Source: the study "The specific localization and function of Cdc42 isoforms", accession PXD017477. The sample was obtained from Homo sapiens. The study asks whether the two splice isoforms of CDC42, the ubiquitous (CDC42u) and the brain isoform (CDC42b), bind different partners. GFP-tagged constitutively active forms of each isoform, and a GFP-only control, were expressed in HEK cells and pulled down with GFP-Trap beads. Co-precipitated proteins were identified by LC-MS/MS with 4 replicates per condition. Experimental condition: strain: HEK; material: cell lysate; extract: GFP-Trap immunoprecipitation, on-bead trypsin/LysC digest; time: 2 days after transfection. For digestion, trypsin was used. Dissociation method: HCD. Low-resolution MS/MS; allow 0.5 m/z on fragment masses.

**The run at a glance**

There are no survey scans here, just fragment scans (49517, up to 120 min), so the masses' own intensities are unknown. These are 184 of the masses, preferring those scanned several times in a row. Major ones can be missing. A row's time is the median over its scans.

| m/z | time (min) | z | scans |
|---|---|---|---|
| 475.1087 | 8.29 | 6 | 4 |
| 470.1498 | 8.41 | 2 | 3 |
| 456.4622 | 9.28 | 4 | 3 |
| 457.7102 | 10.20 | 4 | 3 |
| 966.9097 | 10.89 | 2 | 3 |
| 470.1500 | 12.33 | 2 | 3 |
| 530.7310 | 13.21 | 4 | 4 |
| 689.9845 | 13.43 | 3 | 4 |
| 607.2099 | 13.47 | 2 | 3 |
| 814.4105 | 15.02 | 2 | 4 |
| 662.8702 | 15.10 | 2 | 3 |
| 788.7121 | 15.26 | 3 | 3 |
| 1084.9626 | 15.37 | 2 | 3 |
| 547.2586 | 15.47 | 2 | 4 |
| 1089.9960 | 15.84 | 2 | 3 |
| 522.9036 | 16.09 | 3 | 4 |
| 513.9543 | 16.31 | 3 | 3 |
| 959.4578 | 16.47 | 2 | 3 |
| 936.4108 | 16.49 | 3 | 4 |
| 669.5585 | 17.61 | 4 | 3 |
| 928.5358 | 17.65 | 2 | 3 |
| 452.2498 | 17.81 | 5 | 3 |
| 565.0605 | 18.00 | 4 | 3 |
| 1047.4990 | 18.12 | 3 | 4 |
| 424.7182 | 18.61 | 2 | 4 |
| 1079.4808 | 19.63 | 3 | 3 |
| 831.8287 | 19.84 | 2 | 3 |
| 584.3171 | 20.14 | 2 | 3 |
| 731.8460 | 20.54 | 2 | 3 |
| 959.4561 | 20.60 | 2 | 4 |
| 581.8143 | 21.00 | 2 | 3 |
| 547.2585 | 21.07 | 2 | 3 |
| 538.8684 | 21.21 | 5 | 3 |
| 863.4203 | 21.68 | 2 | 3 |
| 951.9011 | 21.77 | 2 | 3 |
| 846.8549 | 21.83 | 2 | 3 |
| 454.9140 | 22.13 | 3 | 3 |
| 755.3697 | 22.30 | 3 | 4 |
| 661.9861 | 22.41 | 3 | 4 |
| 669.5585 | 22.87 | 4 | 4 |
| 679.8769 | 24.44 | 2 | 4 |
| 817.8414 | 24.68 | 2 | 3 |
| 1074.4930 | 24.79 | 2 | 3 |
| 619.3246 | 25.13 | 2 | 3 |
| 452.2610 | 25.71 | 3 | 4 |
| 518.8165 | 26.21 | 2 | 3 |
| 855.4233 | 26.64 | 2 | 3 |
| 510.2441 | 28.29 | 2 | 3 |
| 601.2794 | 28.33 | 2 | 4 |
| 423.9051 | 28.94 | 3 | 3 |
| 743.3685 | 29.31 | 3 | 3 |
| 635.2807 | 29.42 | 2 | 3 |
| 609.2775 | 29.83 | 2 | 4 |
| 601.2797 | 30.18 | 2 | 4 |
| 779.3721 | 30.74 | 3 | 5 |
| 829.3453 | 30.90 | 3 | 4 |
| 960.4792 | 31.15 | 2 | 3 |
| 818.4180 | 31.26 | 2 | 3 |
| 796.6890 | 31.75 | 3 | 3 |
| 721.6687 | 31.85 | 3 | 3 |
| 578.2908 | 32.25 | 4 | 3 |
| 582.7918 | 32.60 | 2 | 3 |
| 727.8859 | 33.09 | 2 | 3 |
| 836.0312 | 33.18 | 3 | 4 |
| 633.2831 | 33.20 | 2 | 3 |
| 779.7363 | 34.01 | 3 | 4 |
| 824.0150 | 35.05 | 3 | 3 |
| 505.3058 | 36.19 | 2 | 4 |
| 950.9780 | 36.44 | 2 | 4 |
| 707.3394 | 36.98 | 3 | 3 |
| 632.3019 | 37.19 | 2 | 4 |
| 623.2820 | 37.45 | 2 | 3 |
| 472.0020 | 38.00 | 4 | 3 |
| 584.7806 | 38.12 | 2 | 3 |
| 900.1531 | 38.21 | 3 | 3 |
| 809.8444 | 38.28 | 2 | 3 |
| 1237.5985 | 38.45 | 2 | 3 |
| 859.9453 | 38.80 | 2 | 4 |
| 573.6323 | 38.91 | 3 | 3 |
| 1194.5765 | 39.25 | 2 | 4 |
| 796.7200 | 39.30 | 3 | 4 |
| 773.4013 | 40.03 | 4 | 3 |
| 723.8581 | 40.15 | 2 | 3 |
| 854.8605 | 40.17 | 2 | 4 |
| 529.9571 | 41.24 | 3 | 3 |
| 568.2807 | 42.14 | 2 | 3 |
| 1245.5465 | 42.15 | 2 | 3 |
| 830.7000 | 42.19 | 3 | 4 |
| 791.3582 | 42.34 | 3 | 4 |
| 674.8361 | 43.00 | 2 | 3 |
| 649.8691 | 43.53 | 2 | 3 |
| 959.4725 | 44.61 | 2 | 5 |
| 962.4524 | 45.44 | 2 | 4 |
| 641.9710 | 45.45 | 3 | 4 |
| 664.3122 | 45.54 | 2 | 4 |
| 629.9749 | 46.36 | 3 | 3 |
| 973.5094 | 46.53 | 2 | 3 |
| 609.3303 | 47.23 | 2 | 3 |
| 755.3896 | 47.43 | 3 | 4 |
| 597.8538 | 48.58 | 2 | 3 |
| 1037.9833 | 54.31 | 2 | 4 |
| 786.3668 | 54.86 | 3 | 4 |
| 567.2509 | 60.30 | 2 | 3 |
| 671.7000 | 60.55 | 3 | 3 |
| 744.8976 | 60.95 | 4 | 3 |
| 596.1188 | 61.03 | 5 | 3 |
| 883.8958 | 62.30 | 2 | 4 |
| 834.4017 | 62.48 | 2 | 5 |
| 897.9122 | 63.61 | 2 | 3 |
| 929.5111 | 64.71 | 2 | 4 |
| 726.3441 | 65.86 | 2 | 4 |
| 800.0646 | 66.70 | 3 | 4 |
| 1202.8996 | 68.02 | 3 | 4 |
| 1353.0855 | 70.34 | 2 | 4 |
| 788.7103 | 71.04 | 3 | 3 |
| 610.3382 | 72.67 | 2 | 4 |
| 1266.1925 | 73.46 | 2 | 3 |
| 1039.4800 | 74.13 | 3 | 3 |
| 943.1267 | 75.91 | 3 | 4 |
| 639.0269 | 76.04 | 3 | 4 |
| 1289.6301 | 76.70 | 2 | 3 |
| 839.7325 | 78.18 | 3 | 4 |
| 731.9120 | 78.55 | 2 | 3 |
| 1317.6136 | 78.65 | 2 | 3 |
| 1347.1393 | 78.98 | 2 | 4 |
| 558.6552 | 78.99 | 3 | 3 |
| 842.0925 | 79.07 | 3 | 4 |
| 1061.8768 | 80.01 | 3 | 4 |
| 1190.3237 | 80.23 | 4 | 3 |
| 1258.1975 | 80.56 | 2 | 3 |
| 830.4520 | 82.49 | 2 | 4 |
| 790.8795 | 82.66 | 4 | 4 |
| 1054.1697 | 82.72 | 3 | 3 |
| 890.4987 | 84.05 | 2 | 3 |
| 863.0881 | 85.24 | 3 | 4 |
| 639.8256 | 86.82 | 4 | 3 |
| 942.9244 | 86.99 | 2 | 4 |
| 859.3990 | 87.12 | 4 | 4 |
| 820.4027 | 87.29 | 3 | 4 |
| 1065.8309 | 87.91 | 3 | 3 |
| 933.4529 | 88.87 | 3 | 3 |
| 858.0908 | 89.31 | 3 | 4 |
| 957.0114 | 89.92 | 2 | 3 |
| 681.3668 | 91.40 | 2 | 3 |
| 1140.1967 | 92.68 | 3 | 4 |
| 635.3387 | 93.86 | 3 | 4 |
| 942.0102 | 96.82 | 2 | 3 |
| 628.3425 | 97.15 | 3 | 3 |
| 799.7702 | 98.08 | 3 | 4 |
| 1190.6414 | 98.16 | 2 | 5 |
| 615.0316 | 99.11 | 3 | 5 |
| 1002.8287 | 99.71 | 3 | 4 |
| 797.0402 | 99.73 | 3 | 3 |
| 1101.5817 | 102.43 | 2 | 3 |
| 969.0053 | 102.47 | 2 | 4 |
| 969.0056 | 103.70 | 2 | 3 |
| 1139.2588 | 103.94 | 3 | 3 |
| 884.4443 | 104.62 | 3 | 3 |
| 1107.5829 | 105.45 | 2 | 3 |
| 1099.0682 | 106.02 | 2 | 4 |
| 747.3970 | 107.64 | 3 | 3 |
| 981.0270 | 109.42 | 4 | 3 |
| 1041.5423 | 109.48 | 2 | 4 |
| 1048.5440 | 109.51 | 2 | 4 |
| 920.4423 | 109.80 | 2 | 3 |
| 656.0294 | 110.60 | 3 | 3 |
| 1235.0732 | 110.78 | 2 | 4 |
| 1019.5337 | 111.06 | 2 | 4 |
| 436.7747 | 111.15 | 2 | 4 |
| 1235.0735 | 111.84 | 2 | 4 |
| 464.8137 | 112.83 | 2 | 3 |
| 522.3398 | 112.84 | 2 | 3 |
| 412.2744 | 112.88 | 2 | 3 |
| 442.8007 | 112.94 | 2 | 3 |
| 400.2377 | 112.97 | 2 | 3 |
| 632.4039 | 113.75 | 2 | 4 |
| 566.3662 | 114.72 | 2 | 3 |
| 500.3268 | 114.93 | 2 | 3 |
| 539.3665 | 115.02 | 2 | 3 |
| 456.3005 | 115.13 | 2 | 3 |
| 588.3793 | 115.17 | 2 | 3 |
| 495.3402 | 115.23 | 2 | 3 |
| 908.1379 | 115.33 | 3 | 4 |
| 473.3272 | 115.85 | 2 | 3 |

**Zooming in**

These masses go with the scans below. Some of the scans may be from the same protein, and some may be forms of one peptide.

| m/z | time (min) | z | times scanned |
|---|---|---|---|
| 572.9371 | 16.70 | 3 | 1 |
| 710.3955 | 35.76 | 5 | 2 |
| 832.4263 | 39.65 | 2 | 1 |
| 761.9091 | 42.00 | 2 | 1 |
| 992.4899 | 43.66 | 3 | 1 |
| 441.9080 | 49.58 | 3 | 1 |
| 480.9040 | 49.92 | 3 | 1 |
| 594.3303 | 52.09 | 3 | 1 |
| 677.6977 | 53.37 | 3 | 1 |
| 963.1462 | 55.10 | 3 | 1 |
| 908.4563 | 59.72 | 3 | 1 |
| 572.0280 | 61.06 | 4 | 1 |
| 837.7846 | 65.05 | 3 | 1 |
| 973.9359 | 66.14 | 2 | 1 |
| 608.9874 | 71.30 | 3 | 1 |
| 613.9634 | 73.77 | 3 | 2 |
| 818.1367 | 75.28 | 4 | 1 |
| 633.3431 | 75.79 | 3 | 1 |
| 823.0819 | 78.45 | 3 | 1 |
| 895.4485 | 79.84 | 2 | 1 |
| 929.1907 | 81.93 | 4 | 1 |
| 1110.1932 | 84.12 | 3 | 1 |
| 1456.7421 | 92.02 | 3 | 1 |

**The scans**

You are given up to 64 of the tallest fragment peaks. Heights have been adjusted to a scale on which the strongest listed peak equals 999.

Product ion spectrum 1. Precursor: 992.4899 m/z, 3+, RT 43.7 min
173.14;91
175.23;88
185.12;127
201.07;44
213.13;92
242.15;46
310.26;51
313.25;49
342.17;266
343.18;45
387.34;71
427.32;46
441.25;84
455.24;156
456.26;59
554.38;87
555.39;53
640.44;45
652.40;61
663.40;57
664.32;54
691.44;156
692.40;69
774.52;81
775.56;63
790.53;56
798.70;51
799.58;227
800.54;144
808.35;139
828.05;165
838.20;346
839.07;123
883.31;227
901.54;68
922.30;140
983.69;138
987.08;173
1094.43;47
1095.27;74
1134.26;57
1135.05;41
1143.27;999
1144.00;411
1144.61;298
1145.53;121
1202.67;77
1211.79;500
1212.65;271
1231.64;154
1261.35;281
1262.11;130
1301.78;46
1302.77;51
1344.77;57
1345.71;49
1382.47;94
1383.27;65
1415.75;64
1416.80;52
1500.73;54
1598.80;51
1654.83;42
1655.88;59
Explained peaks:
- 175.23: y1 +R
- 387.34: y3 +IV
- 310.26: y5++ +CE
- 922.30: y16++
- 987.08: y17++ +E
- 1094.43: y19++ +SQ
- 1143.27: y20++ +P
- 1211.79: y21++ +H
- 808.35: y21+++
- 1261.35: y22++ +V
- 1382.47: y24++ +EI
- 213.13: b2 +LV
- 342.17: b3 +E
- 455.24: b4 +I
- 554.38: b5 +V
- 691.44: b6 +H
- 185.12: a2
- 427.32: a4
- 663.40: a6
- 456.26: b4 13C
- 692.40: b6 13C
Rank 1: LVEIVHPSQEEDRHSNASQSLCEIVR (90%)
From: Serine/threonine-protein phosphatase 6 regulatory subunit 3 (PPP6R3, Q5H9R7)

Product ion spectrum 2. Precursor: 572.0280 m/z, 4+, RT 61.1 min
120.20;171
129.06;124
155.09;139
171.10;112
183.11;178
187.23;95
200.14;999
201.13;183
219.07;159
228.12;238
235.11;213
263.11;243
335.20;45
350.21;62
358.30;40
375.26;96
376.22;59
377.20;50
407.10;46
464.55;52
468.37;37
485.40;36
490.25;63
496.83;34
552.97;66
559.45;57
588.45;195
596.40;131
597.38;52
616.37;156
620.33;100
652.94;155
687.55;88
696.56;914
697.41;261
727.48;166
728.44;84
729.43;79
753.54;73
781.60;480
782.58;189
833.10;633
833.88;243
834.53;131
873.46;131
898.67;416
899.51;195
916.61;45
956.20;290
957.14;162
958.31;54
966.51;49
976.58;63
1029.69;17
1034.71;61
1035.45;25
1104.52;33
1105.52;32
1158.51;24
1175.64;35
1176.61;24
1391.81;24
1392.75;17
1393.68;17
Explained peaks:
- 335.20: y3 +TSK
- 620.33: y5 +RE
- 976.58: y8 +LKD
- 1104.52: y9 +Q
- 552.97: y9++
- 1175.64: y10 +A
- 588.45: y10++
- 652.94: y11++ +E
- 1391.81: y12 +S
- 696.56: y12++
- 781.60: y14++ +GI
- 833.10: y15++ +C
- 898.67: y16++ +M
- 956.20: y17++ +D
- 228.12: b2 +NL
- 375.26: b3 +F
- 490.25: b4 +D
- 129.06: y1-H2O
- 687.55: y12-H2O++
- 358.30: b3-NH3
- 200.14: a2
- 120.20: Imm-F
- 1176.61: y10 13C
- 1392.75: y12 13C
Rank 1: NLFDMCGISEAQLKDRETSK (90%)
From: Actin nucleation-promoting factor WASL (WASL, O00401)

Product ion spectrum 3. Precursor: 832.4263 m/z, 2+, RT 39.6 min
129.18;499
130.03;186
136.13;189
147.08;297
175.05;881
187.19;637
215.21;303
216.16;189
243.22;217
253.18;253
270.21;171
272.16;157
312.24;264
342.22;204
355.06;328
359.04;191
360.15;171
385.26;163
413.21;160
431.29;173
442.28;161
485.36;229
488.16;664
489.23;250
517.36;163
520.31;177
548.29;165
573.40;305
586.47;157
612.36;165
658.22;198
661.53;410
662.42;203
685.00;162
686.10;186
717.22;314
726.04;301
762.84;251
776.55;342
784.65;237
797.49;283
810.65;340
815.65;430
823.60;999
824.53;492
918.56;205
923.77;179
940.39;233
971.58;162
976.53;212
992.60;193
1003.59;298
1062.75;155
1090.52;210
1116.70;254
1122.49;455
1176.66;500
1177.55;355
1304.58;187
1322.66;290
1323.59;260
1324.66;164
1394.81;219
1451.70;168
Explained peaks:
- 175.05: y1 +R
- 548.29: y5
- 661.53: y6 +I
- 976.53: y9 +VSE
- 1176.66: y11 +TV
- 1394.81: y13 +CD
- 270.21: b2 +LR
- 488.16: b4 +CD
- 1003.59: b9
- 1116.70: b10 +I
- 1304.58: b12 +ST
- 342.22: y3-H2O
- 253.18: b2-NH3
- 823.60: precursor-H2O++
- 489.23: b4 13C
- 662.42: y6 13C
- 1177.55: y11 13C
Rank 1: LRCDTVVSEISTGQR (90%)
From: Probable arginine--tRNA ligase, mitochondrial (RARS2, Q5T160)

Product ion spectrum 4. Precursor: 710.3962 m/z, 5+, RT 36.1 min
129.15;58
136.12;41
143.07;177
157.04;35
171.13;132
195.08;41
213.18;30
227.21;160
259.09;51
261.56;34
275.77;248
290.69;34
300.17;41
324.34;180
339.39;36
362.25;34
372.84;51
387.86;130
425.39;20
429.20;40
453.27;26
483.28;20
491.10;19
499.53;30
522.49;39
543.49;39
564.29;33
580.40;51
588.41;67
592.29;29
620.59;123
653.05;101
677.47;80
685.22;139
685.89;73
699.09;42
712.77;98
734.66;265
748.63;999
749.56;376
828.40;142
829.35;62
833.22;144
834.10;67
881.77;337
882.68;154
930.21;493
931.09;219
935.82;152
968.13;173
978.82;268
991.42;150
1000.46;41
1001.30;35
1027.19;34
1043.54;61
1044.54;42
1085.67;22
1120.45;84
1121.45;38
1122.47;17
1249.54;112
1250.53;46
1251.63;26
Explained peaks:
- 483.28: y4
- 580.40: y5 +P
- 290.69: y5++
- 677.47: y6 +P
- 387.86: y7++ +P
- 1043.54: y10 +VAV
- 833.22: y16++
- 881.77: y17++ +P
- 930.21: y18++ +P
- 620.59: y18+++
- 978.82: y19++ +P
- 653.05: y19+++
- 1027.19: y20++ +P
- 685.22: y20+++
- 935.82: y28+++
- 968.13: y29+++ +P
- 1000.46: y30+++ +P
- 143.07: b3++ +GR(me)G
- 453.27: b5 +AP
- 227.21: b5++
- 275.77: b6++ +P
- 324.34: b7++ +P
- 372.84: b8++ +P
- 712.77: b15++
- 748.63: b16++ +A
- 991.42: b21++
- 157.04: y1-H2O
- 1044.54: y10 13C
Rank 1: GR(me)GAPPPPPSRAPTAAPPPPPPSRPSVAVPPPPPNR (80%)
From: Actin nucleation-promoting factor WASL (WASL, O00401), if the peptide is right

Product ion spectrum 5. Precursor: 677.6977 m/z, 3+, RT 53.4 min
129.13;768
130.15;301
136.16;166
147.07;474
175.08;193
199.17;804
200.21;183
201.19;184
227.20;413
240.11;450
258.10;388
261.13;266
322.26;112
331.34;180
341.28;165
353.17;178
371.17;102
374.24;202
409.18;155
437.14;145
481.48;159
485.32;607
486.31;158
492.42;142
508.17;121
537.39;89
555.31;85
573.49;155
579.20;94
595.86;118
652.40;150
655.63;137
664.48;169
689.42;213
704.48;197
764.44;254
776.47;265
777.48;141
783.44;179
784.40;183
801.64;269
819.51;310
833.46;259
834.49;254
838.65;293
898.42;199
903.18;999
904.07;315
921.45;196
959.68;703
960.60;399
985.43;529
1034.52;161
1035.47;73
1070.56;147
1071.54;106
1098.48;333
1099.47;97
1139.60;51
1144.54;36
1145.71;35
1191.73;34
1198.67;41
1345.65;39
Explained peaks:
- 147.07: y1 +K
- 331.34: y3 +AL
- 573.49: y5 +LE
- 704.48: y6 +M
- 833.46: y7 +E
- 481.48: y8++ +K
- 595.86: y10++ +ND
- 838.65: y14++
- 903.18: y15++ +E
- 959.68: y16++ +L
- 227.20: b2 +IL
- 1070.56: b9
- 1198.67: b10 +K
- 664.48: b11++ +E
- 129.13: y1-H2O
- 555.31: y5-H2O
- 655.63: b11-H2O++
- 199.17: a2
- 1071.54: b9 13C
Rank 1: ILETRLDNDKEMLEALK (99%)
From: Conserved oligomeric Golgi complex subunit 6 (COG6, Q9Y2V7)

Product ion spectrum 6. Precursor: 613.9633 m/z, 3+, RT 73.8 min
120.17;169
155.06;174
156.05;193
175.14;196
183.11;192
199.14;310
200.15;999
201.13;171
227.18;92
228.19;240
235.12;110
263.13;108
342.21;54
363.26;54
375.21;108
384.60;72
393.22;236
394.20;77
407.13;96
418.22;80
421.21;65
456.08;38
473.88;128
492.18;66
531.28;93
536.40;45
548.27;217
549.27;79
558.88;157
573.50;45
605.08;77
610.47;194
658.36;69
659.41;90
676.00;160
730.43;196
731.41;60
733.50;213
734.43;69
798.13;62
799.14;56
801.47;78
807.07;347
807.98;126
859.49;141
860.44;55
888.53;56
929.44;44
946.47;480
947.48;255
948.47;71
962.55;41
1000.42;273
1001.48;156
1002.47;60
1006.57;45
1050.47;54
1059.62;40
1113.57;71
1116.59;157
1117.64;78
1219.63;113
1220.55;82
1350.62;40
Against scan 2, the neutral mass is about 445.21 Da lighter. The peaks in common include that scan's b2 and b3. Moved by the same mass: scan 2's y5 to 175.14 (y1 here), y8 to 531.28 (y4 here), y9 to 659.41 (y5 here), y10 to 730.43 (y6 here), y12 to 946.47 (y8 here).
Explained peaks:
- 175.14: y1 +R
- 418.22: y3 +KD
- 531.28: y4 +L
- 659.41: y5 +Q
- 730.43: y6 +A
- 859.49: y7 +E
- 946.47: y8 +S
- 473.88: y8++
- 1059.62: y9 +I
- 1116.59: y10 +G
- 558.88: y10++
- 1219.63: y11 +C
- 610.47: y11++
- 1350.62: y12 +M
- 676.00: y12++
- 733.50: y13++ +D
- 807.07: y14++ +F
- 228.19: b2 +NL
- 375.21: b3 +F
- 929.44: y8-NH3
- 200.15: a2
- 120.17: Imm-F
- 731.41: y6 13C
- 860.44: y7 13C
- 947.48: y8 13C
- 1117.64: y10 13C
- 1220.55: y11 13C
Rank 1: NLFDMCGISEAQLKDR (90%)
From: Actin nucleation-promoting factor WASL (WASL, O00401)

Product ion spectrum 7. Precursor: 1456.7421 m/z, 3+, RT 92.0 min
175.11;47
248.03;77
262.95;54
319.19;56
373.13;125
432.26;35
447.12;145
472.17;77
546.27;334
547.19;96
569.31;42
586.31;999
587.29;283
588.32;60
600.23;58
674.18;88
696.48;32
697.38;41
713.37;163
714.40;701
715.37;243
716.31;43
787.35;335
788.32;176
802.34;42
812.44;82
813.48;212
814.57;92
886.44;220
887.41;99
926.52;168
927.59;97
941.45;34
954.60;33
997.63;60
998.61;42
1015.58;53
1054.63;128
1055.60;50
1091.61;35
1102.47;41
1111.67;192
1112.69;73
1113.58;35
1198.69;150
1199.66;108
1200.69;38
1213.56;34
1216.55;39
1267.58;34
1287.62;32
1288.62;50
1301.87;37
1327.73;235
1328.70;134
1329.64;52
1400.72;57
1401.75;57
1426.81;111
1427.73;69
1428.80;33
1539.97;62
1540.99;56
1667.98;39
Explained peaks: none made
Rank 1: unidentified

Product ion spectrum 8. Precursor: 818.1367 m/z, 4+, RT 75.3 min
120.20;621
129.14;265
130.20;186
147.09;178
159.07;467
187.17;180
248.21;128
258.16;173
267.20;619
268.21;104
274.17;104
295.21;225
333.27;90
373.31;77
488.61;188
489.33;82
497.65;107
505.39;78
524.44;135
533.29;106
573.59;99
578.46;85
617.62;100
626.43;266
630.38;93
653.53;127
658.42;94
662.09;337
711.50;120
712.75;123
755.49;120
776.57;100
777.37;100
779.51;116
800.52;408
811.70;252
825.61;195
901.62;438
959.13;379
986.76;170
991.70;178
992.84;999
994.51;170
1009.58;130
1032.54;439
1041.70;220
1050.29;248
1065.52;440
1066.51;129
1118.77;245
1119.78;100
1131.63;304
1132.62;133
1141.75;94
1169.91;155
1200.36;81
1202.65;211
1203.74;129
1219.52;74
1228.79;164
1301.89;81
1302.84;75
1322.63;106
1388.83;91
Explained peaks:
- 147.09: y1 +K
- 248.21: y2 +T
- 1009.58: y8
- 1050.29: y18++
- 1118.77: y19++ +H
- 1200.36: y20++ +Y
- 800.52: y20+++
- 1228.79: y21++ +G
- 901.62: y23+++ +VF
- 959.13: y25+++ +GD
- 992.84: y26+++ +T
- 295.21: b2 +FF
- 129.14: y1-H2O
- 1219.52: y21-H2O++
- 267.20: a2
- 120.20: Imm-F
Rank 1: FFTGDVFGYHGYTFANLGEHEFVEEKTK (90%)
From: SUMO-activating enzyme subunit 1 (SAE1, Q9UBE0)

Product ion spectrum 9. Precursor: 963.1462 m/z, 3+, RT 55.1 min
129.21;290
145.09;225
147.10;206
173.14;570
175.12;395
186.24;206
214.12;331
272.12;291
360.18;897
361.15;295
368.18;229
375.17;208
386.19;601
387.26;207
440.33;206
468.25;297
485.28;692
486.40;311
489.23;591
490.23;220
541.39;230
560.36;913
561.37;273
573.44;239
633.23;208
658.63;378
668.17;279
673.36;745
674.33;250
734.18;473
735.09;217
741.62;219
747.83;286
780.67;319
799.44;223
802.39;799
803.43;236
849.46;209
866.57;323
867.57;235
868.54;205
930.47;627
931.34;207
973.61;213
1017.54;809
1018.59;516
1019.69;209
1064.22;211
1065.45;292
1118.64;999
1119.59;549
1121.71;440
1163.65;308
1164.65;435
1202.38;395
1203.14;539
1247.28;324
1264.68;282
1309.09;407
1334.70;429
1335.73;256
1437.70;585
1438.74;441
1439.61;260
Explained peaks:
- 175.12: y1 +R
- 360.18: y3 +GQ
- 489.23: y4 +E
- 560.36: y5 +A
- 673.36: y6 +L
- 802.39: y7 +E
- 930.47: y8 +Q
- 1017.54: y9 +S
- 1118.64: y10 +T
- 1334.70: y12 +SE
- 1437.70: y13 +C
- 1202.38: y22++
- 1309.09: y24++ +NV
- 173.14: b2 +TA
- 272.12: b3 +V
- 386.19: b4 +N
- 485.28: b5 +V
- 866.57: b8 +PRQ
- 1163.65: b11 +PTV
- 1164.65: b22++
- 368.18: b4-H2O
- 468.25: b5-NH3
- 849.46: b8-NH3
- 145.09: a2
- 1264.68: b12 or b24++
- 361.15: y3 13C
- 387.26: b4 13C
- 490.23: y4 13C
- 561.37: y5 13C
- 674.33: y6 13C
- 803.43: y7 13C
- 931.34: y8 13C
- 1018.59: y9 13C
- 1119.59: y10 13C
- 1335.73: y12 13C
- 1438.74: y13 13C
Rank 1: TAVNVPRQPTVTSVCSETSQELAEGQR (90%)
From: PDZ and LIM domain protein 5 (PDLIM5, Q96HC4)

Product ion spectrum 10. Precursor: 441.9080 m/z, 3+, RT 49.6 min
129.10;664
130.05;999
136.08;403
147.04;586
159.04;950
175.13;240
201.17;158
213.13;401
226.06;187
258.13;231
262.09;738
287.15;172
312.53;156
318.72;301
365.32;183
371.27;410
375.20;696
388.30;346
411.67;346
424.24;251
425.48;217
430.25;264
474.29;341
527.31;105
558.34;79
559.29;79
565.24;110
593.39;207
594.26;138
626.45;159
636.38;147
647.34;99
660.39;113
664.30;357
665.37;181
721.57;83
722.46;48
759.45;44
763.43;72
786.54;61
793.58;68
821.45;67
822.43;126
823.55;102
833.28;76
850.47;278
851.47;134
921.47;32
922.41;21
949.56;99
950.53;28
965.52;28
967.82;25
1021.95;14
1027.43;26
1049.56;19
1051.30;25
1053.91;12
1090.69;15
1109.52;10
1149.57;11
Explained peaks:
- 147.04: y1 +K
- 201.17: y5+++
- 850.47: y7 +IH
- 318.72: y8+++ +C
- 258.13: b2 +EQ
- 371.27: b3 +L
- 474.29: b4 +C
- 821.45: b7 +IHP
- 411.67: b7++
- 1049.56: b9 +EV
- 129.10: y1-H2O
- 851.47: y7 13C
Rank 1: EQLCIHPEVKK (90%)
From: Regulator of telomere elongation helicase 1 (RTEL1, Q9NZ71)

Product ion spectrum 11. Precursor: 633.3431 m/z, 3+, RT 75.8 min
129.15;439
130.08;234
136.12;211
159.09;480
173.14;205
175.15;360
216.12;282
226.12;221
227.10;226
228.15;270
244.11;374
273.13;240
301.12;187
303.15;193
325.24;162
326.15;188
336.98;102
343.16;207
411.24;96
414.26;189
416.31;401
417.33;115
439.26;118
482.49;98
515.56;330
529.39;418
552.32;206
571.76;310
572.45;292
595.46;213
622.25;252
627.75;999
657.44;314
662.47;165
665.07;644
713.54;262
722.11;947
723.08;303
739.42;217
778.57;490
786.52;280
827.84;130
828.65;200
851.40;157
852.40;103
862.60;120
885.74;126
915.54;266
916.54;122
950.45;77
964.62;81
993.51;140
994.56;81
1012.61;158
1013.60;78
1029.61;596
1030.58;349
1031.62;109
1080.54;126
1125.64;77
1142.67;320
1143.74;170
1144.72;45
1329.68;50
Explained peaks:
- 175.15: y1 +R
- 303.15: y2 +Q
- 416.31: y3 +I
- 529.39: y4 +I
- 657.44: y5 +K
- 786.52: y6 +E
- 915.54: y7 +E
- 1029.61: y8 +N
- 515.56: y8++
- 1142.67: y9 +L
- 571.76: y9++
- 665.07: y10++ +W
- 722.11: y11++ +N
- 778.57: y12++ +L
- 827.84: y13++ +V
- 885.74: y14++ +D
- 244.11: b2 +QD
- 343.16: b3 +V
- 862.60: b14++
- 1012.61: y8-NH3
- 1125.64: y9-NH3
- 226.12: b2-H2O
- 227.10: b2-NH3
- 325.24: b3-H2O
- 326.15: b3-NH3
- 439.26: b4-NH3
- 552.32: b5-H2O
- 739.42: b6-NH3
- 216.12: a2
- 627.75: precursor-H2O+++
- 159.09: Imm-W
- 417.33: y3 13C
- 916.54: y7 13C
- 1013.60: y8-NH3 13C
- 1030.58: y8 13C
- 1143.74: y9 13C
Rank 1: QDVLNWLNEEKIIQR (99%)
From: Serine/threonine-protein phosphatase 6 regulatory subunit 3 (PPP6R3, Q5H9R7)

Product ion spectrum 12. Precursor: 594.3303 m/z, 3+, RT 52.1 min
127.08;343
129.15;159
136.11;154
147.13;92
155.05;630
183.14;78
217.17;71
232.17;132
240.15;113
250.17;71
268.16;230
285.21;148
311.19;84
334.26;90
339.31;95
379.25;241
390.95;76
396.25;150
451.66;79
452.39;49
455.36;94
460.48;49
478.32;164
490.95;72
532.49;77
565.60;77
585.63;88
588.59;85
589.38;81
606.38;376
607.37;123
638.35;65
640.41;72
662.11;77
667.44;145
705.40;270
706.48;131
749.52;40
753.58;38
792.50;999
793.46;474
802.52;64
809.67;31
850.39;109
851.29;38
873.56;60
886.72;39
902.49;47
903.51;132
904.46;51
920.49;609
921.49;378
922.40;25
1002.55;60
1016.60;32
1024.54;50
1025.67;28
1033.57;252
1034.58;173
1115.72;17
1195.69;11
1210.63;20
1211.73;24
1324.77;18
Explained peaks: none made
Rank 1: unidentified

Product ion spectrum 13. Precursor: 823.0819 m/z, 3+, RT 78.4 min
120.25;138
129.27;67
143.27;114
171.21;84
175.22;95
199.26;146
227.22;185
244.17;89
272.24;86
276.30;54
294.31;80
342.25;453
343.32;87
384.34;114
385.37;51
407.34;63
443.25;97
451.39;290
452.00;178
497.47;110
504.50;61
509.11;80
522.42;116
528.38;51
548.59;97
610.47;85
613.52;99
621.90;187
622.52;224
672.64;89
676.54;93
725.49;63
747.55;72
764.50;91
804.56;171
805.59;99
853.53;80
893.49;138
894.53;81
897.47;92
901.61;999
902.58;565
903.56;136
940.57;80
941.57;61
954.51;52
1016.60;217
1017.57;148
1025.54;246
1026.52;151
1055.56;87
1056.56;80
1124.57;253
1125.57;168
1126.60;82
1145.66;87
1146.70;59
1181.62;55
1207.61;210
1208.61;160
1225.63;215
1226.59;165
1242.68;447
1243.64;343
Explained peaks:
- 175.22: y1 +R
- 676.54: y5
- 747.55: y6 +A
- 804.56: y7 +G
- 901.61: y8 +P
- 451.39: y8++
- 1016.60: y9 +D
- 509.11: y9++
- 1145.66: y10 +E
- 1242.68: y11 +P
- 621.90: y11++
- 672.64: y12++ +T
- 171.21: b2 +GL
- 272.24: b3 +T
- 897.47: b8
- 1025.54: b9 +Q
- 1124.57: b10 +V
- 1225.63: b11 +T
- 384.34: y3-NH3
- 1207.61: b11-H2O
- 244.17: a3
- 120.25: Imm-F
- 805.59: y7 13C
- 902.58: y8 13C
- 1017.57: y9 13C
- 1026.52: b9 13C
- 1125.57: b10 13C
- 1146.70: y10 13C
- 1208.61: b11-H2O 13C
- 1226.59: b11 13C
- 1243.64: y11 13C
Rank 1: GLTMLDHEQVTPEDPGAQFLIR (99%)
From: SUMO-activating enzyme subunit 1 (SAE1, Q9UBE0)

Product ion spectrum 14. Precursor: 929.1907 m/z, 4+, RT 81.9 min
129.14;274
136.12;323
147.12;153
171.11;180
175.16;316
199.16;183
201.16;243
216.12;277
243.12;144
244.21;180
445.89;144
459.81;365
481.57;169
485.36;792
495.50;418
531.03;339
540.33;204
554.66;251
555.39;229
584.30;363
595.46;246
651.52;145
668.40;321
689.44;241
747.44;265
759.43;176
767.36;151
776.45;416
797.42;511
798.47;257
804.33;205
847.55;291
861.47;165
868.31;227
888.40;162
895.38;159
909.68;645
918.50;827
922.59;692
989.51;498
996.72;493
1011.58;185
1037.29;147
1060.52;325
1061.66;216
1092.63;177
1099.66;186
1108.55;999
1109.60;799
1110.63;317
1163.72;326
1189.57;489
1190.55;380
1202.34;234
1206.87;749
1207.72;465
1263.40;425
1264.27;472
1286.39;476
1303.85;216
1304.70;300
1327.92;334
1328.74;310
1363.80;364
Explained peaks: none made
Rank 1: unknown

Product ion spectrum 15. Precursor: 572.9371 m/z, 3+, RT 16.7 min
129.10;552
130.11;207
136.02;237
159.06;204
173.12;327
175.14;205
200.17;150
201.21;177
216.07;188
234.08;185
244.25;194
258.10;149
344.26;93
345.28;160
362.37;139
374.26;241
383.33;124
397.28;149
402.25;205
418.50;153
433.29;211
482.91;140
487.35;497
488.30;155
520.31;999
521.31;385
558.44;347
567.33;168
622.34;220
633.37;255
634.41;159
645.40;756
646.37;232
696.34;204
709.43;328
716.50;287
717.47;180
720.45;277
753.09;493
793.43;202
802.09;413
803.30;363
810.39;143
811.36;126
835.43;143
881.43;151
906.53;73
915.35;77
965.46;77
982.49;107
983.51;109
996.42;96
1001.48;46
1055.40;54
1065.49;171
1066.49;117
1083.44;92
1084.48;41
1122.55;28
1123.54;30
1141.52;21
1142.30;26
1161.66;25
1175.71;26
Explained peaks:
- 175.14: y1 +R
- 374.26: y3 +QA
- 487.35: y4 +L
- 244.25: y4++
- 558.44: y5 +A
- 645.40: y6 +S
- 716.50: y7 +A
- 402.25: y8++ +S
- 906.53: y9 +C
- 1122.55: y11 +ES
- 1001.48: b9
- 793.43: b7-H2O
- 1055.40: b10-NH3
- 1141.52: b11-H2O
- 696.34: a6
- 488.30: y4 13C
- 646.37: y6 13C
Rank 1: QHELSESCSASALQAR (90%)
From: Vacuolar protein sorting-associated protein 37A (VPS37A, Q8NEZ2)

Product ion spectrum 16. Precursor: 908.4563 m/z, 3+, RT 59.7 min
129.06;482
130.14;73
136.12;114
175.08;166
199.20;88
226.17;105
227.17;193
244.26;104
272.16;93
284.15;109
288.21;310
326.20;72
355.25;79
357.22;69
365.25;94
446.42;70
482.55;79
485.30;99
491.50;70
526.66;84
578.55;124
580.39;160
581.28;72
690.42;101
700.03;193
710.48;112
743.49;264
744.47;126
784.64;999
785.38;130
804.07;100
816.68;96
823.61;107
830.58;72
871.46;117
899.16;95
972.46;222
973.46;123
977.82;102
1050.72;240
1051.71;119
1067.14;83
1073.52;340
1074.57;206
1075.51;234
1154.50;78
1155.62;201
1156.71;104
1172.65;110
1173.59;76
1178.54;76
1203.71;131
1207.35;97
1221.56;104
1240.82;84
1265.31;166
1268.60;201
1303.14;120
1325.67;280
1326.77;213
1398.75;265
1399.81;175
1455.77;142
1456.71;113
Explained peaks:
- 175.08: y1 +R
- 580.39: y5
- 743.49: y6 +Y
- 871.46: y7 +Q
- 972.46: y8 +T
- 1073.52: y9 +T
- 1172.65: y10 +V
- 1398.75: y12 +PE
- 700.03: y12++
- 1455.77: y13 +G
- 784.64: y14++ +L
- 710.48: b7
- 823.61: b8 +L
- 491.50: b10++ +SA
- 578.55: b12++ +AC
- 1325.67: b14 +LG
- 1154.50: y10-H2O
- 1155.62: b12 or y22++
- 136.12: Imm-Y
- 581.28: y5 13C
- 744.47: y6 13C
- 973.46: y8 13C
- 1074.57: y9 13C
- 1173.59: y10 13C
- 1326.77: b14 13C
- 1399.81: y12 13C
- 1456.71: y13 13C
Rank 1: GLSRQPALSAACLGPEVTTQYGGQYR (90%)
From: Acylamino-acid-releasing enzyme (APEH, P13798)

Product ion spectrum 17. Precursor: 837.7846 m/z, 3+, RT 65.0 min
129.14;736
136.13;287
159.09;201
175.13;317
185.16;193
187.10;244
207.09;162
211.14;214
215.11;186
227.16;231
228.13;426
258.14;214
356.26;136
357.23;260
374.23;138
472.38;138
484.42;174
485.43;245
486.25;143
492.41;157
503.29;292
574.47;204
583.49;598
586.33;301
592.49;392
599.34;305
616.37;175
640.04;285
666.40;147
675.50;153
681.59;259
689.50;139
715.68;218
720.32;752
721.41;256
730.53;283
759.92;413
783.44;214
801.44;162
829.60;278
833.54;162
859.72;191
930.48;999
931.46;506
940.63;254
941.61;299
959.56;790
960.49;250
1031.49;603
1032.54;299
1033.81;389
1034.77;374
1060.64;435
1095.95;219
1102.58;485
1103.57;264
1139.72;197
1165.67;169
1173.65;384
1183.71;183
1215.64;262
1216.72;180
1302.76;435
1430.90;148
Explained peaks:
- 720.32: y6
- 833.54: y7 +L
- 930.48: y8 +P
- 1031.49: y9 +T
- 1102.58: y10 +A
- 1215.64: y11 +L
- 715.68: y13++ +TI
- 681.59: y18+++
- 228.13: b2 +VQ
- 357.23: b3 +E
- 599.34: b5 +LE
- 492.41: b8++ +KQQ
- 592.49: b10++ +VT
- 129.14: y1-H2O
- 211.14: b2-NH3
- 1165.67: b10-H2O
- 640.04: b11-H2O++
- 721.41: y6 13C
- 931.46: y8 13C
- 1032.54: y9 13C
- 1103.57: y10 13C
- 1216.72: y11 13C
Rank 1: VQELEKQQVTILATPLPEESMK (99%)
From: Syntaxin-4 (STX4, Q12846)

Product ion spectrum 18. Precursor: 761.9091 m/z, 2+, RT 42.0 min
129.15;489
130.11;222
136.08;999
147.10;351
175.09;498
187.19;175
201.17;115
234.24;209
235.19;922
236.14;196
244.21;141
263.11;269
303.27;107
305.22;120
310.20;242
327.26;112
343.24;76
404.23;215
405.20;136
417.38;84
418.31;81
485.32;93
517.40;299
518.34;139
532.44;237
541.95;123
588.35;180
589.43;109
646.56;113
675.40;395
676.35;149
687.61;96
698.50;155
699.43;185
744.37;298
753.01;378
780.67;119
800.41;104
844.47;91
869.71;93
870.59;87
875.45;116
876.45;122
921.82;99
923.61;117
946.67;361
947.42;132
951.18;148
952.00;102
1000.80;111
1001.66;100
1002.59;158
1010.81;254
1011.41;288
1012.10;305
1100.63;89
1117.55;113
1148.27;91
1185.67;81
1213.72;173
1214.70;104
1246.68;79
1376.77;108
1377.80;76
Explained peaks: none made
Rank 1: unidentified

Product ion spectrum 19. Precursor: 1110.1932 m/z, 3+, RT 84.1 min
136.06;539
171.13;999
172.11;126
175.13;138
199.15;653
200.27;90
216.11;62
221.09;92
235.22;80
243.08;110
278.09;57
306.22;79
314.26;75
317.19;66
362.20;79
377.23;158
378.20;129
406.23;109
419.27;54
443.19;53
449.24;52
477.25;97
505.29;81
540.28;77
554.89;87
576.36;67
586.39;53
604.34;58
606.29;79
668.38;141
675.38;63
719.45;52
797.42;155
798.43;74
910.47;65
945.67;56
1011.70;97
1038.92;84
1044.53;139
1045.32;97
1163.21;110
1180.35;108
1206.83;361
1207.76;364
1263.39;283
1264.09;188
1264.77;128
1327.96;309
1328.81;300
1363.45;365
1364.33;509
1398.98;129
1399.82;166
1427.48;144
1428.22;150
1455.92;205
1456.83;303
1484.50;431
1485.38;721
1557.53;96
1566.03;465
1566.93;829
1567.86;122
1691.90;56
Explained peaks:
- 175.13: y1 +R
- 306.22: y2 +M
- 377.23: y3 +A
- 540.28: y4 +Y
- 668.38: y5 +Q
- 797.42: y6 +E
- 910.47: y7 +L
- 1163.21: y21++
- 1206.83: y22++ +S
- 1263.39: y23++ +I
- 1327.96: y24++ +E
- 1363.45: y25++ +A
- 1398.98: y26++ +A
- 1427.48: y27++ +G
- 1455.92: y28++ +G
- 1484.50: y29++ +G
- 1566.03: y30++ +Y
- 1044.53: y30+++
- 199.15: b2 +VV
- 362.20: b3 +Y
- 419.27: b4 +G
- 604.34: b7 +GGA
- 675.38: b8 +A
- 586.39: b7-H2O
- 171.13: a2
- 505.29: a6
- 576.36: a7
- 136.06: Imm-Y
- 798.43: y6 13C
Rank 1: VVYGGGAAEISCALAVSQEADKCP[+15.9949]T[-18.0106]LEQYAMR (40%)
From: T-complex protein 1 subunit epsilon (CCT5, P48643), if the peptide is right

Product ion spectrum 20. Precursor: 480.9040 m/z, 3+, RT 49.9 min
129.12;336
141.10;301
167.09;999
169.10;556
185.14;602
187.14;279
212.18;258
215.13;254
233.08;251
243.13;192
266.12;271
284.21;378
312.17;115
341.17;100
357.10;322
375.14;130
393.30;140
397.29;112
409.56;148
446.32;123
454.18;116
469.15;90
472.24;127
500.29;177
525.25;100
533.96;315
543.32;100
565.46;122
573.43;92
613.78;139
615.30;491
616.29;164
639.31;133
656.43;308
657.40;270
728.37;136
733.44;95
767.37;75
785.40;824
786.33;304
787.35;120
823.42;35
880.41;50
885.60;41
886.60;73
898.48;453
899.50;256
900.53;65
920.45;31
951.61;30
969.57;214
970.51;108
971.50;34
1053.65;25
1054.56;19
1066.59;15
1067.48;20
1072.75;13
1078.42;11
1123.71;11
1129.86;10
Explained peaks:
- 284.21: y2 +HK
- 397.29: y3 +L
- 500.29: y4 +C
- 615.30: y5 +D
- 728.37: y6 +I
- 785.40: y7 +G
- 393.30: y7++
- 898.48: y8 +L
- 969.57: y9 +A
- 1066.59: y10 +P
- 533.96: y10++
- 375.14: b3 +EMN
- 472.24: b4 +P
- 543.32: b5 +A
- 129.12: y1-H2O
- 266.12: y2-H2O
- 767.37: y7-H2O
- 880.41: y8-H2O
- 951.61: y9-H2O
- 243.13: b2-H2O
- 454.18: b4-H2O
- 525.25: b5-H2O
- 233.08: a2
- 357.10: b7++ or b3-H2O
- 656.43: y12++ or b6
- 616.29: y5 13C
- 786.33: y7 13C
- 899.50: y8 13C
- 970.51: y9 13C
Rank 1: EMNPALGIDCLHK (90%)
From: T-complex protein 1 subunit epsilon (CCT5, P48643)

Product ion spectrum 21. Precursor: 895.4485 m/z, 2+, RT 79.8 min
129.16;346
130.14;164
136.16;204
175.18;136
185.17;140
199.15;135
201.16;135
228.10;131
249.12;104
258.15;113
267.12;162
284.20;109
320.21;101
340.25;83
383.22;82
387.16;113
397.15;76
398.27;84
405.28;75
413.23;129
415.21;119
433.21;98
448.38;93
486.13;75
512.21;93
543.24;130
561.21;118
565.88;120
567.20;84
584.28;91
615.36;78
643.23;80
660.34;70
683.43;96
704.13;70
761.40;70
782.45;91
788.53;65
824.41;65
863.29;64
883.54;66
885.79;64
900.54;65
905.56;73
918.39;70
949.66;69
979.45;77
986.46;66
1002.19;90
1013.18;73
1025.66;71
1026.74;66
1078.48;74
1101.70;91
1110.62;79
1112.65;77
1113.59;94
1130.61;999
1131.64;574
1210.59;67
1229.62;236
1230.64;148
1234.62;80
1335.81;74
Explained peaks:
- 448.38: y4
- 1130.61: y10
- 565.88: y10++
- 1229.62: y11 +V
- 615.36: y11++
- 320.21: b3 +ECS
- 433.21: b4 +L
- 561.21: b5 +Q
- 129.16: y1-H2O
- 415.21: b4-H2O
- 543.24: b5-H2O
- 643.23: b6-NH3
- 405.28: a4
- 1113.59: y10-NH3 or b10-NH3
- 1131.64: y10 13C
- 1230.64: y11 13C
Rank 1: ECSLQVPEDELVSTLK (90%)
From: Ubiquitin-like protein 4A (UBL4A, P11441)

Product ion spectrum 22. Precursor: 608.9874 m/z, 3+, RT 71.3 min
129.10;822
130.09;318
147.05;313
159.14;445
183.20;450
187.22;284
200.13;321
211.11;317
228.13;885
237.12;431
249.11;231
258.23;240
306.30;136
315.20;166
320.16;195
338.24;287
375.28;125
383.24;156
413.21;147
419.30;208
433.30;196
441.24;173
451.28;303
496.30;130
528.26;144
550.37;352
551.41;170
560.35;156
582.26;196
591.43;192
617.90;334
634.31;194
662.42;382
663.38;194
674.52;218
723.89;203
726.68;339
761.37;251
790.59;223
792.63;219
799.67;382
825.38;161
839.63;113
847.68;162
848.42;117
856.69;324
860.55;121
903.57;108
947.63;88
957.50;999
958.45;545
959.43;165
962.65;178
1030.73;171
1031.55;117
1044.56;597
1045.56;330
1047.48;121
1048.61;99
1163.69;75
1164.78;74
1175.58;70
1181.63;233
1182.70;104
Explained peaks:
- 306.30: y2 +MR
- 419.30: y3 +L
- 662.42: y5 +NE
- 761.37: y6 +V
- 860.55: y7 +V
- 957.50: y8 +P
- 1044.56: y9 +S
- 1181.63: y10 +H
- 591.43: y10++
- 799.67: y14++
- 856.69: y15++ +N
- 228.13: b2 +LN
- 1163.69: b11
- 790.59: y14-H2O++
- 211.11: b2-NH3
- 1047.48: b10-NH3
- 200.13: a2
- 582.26: b11++ or y10-H2O++
- 663.38: y5 13C
- 958.45: y8 13C
- 1045.56: y9 13C
- 1048.61: b10-NH3 13C
- 1182.70: y10 13C
Rank 1: LNLSCIHSPVVNELMR (90%)
From: Nucleolar protein 58 (NOP58, Q9Y2X3)

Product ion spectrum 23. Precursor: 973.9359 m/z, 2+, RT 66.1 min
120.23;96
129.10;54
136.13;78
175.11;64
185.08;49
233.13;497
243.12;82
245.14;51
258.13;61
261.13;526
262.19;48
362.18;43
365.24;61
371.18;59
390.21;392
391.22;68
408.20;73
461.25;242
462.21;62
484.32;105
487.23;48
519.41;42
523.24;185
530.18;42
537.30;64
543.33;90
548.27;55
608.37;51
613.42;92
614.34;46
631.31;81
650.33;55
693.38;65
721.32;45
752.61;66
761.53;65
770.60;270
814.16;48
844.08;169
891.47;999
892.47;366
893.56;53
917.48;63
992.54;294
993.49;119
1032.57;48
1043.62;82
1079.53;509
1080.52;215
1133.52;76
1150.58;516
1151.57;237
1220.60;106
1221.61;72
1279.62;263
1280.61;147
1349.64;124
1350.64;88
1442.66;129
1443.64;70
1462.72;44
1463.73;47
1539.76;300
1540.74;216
Explained peaks:
- 175.11: y1 +R
- 365.24: y3 +SC
- 523.24: y5 +SA
- 693.38: y7 +GI
- 891.47: y9 +PT
- 992.54: y10 +T
- 1079.53: y11 +S
- 1150.58: y12 +A
- 1279.62: y13 +E
- 1442.66: y14 +Y
- 1539.76: y15 +P
- 770.60: y15++
- 844.08: y16++ +F
- 261.13: b2 +EM
- 408.20: b3 +F
- 1133.52: y12-NH3
- 631.31: y13-H2O++
- 761.53: y15-H2O++
- 243.12: b2-H2O
- 390.21: b3-H2O
- 487.23: b4-H2O
- 650.33: b5-H2O
- 233.13: a2
- 120.23: Imm-F
- 136.13: Imm-Y
- 391.22: b3-H2O 13C
- 892.47: y9 13C
- 993.49: y10 13C
- 1080.52: y11 13C
- 1151.57: y12 13C
- 1280.61: y13 13C
- 1443.64: y14 13C
- 1540.74: y15 13C
Rank 1: EMFPYEASTPTGISASCR (90%)
From: Lamina-associated polypeptide 2, isoforms beta/gamma (TMPO, P42167)

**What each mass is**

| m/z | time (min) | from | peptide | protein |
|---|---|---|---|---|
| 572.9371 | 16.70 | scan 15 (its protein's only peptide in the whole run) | QHELSESCSASALQAR | VPS37A (rests on one peptide) |
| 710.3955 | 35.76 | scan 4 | GR(me)GAPPPPPSRAPTAAPPPPPPSRPSVAVPPPPPNR (uncertain) | WASL, if the peptide is right |
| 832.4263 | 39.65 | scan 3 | LRCDTVVSEISTGQR | RARS2 |
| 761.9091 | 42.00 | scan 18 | unknown | - |
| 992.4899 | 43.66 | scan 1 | LVEIVHPSQEEDRHSNASQSLCEIVR | PPP6R3 |
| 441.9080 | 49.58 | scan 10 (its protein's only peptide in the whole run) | EQLCIHPEVKK | RTEL1 (rests on one peptide) |
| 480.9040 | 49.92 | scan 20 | EMNPALGIDCLHK | CCT5 |
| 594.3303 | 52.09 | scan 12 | unknown | - |
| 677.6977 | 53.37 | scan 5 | ILETRLDNDKEMLEALK | COG6 |
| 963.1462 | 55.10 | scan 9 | TAVNVPRQPTVTSVCSETSQELAEGQR | PDLIM5 |
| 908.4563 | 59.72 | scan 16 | GLSRQPALSAACLGPEVTTQYGGQYR | APEH |
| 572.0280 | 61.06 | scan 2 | NLFDMCGISEAQLKDRETSK | WASL |
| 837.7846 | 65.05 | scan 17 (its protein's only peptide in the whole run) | VQELEKQQVTILATPLPEESMK | STX4 (rests on one peptide) |
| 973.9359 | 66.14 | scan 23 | EMFPYEASTPTGISASCR | TMPO |
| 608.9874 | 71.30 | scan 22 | LNLSCIHSPVVNELMR | NOP58 |
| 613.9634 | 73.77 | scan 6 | NLFDMCGISEAQLKDR | WASL |
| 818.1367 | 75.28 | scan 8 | FFTGDVFGYHGYTFANLGEHEFVEEKTK | SAE1 |
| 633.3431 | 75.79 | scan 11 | QDVLNWLNEEKIIQR | PPP6R3 |
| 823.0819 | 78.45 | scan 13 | GLTMLDHEQVTPEDPGAQFLIR | SAE1 |
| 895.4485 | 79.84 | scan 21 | ECSLQVPEDELVSTLK | UBL4A |
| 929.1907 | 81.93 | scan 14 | unknown | - |
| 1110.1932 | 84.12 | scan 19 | VVYGGGAAEISCALAVSQEADKCP[+15.9949]T[-18.0106]LEQYAMR (only a guess) | CCT5, if the peptide is right |
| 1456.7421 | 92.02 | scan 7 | unknown | - |

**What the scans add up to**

- Scans 1 and 11: 2 peptides of Serine/threonine-protein phosphatase 6 regulatory subunit 3 (PPP6R3, Q5H9R7). These scans cover residues 180-220 of its 873 residues.
- Scans 2 and 6: 2 peptides of Actin nucleation-promoting factor WASL (WASL, O00401). These scans cover residues 234-253 of its 505 residues. Scan 4 may belong here too.
- Scans 8 and 13: 2 peptides of SUMO-activating enzyme subunit 1 (SAE1, Q9UBE0). These scans cover residues 62-83 and 153-180 of its 346 residues.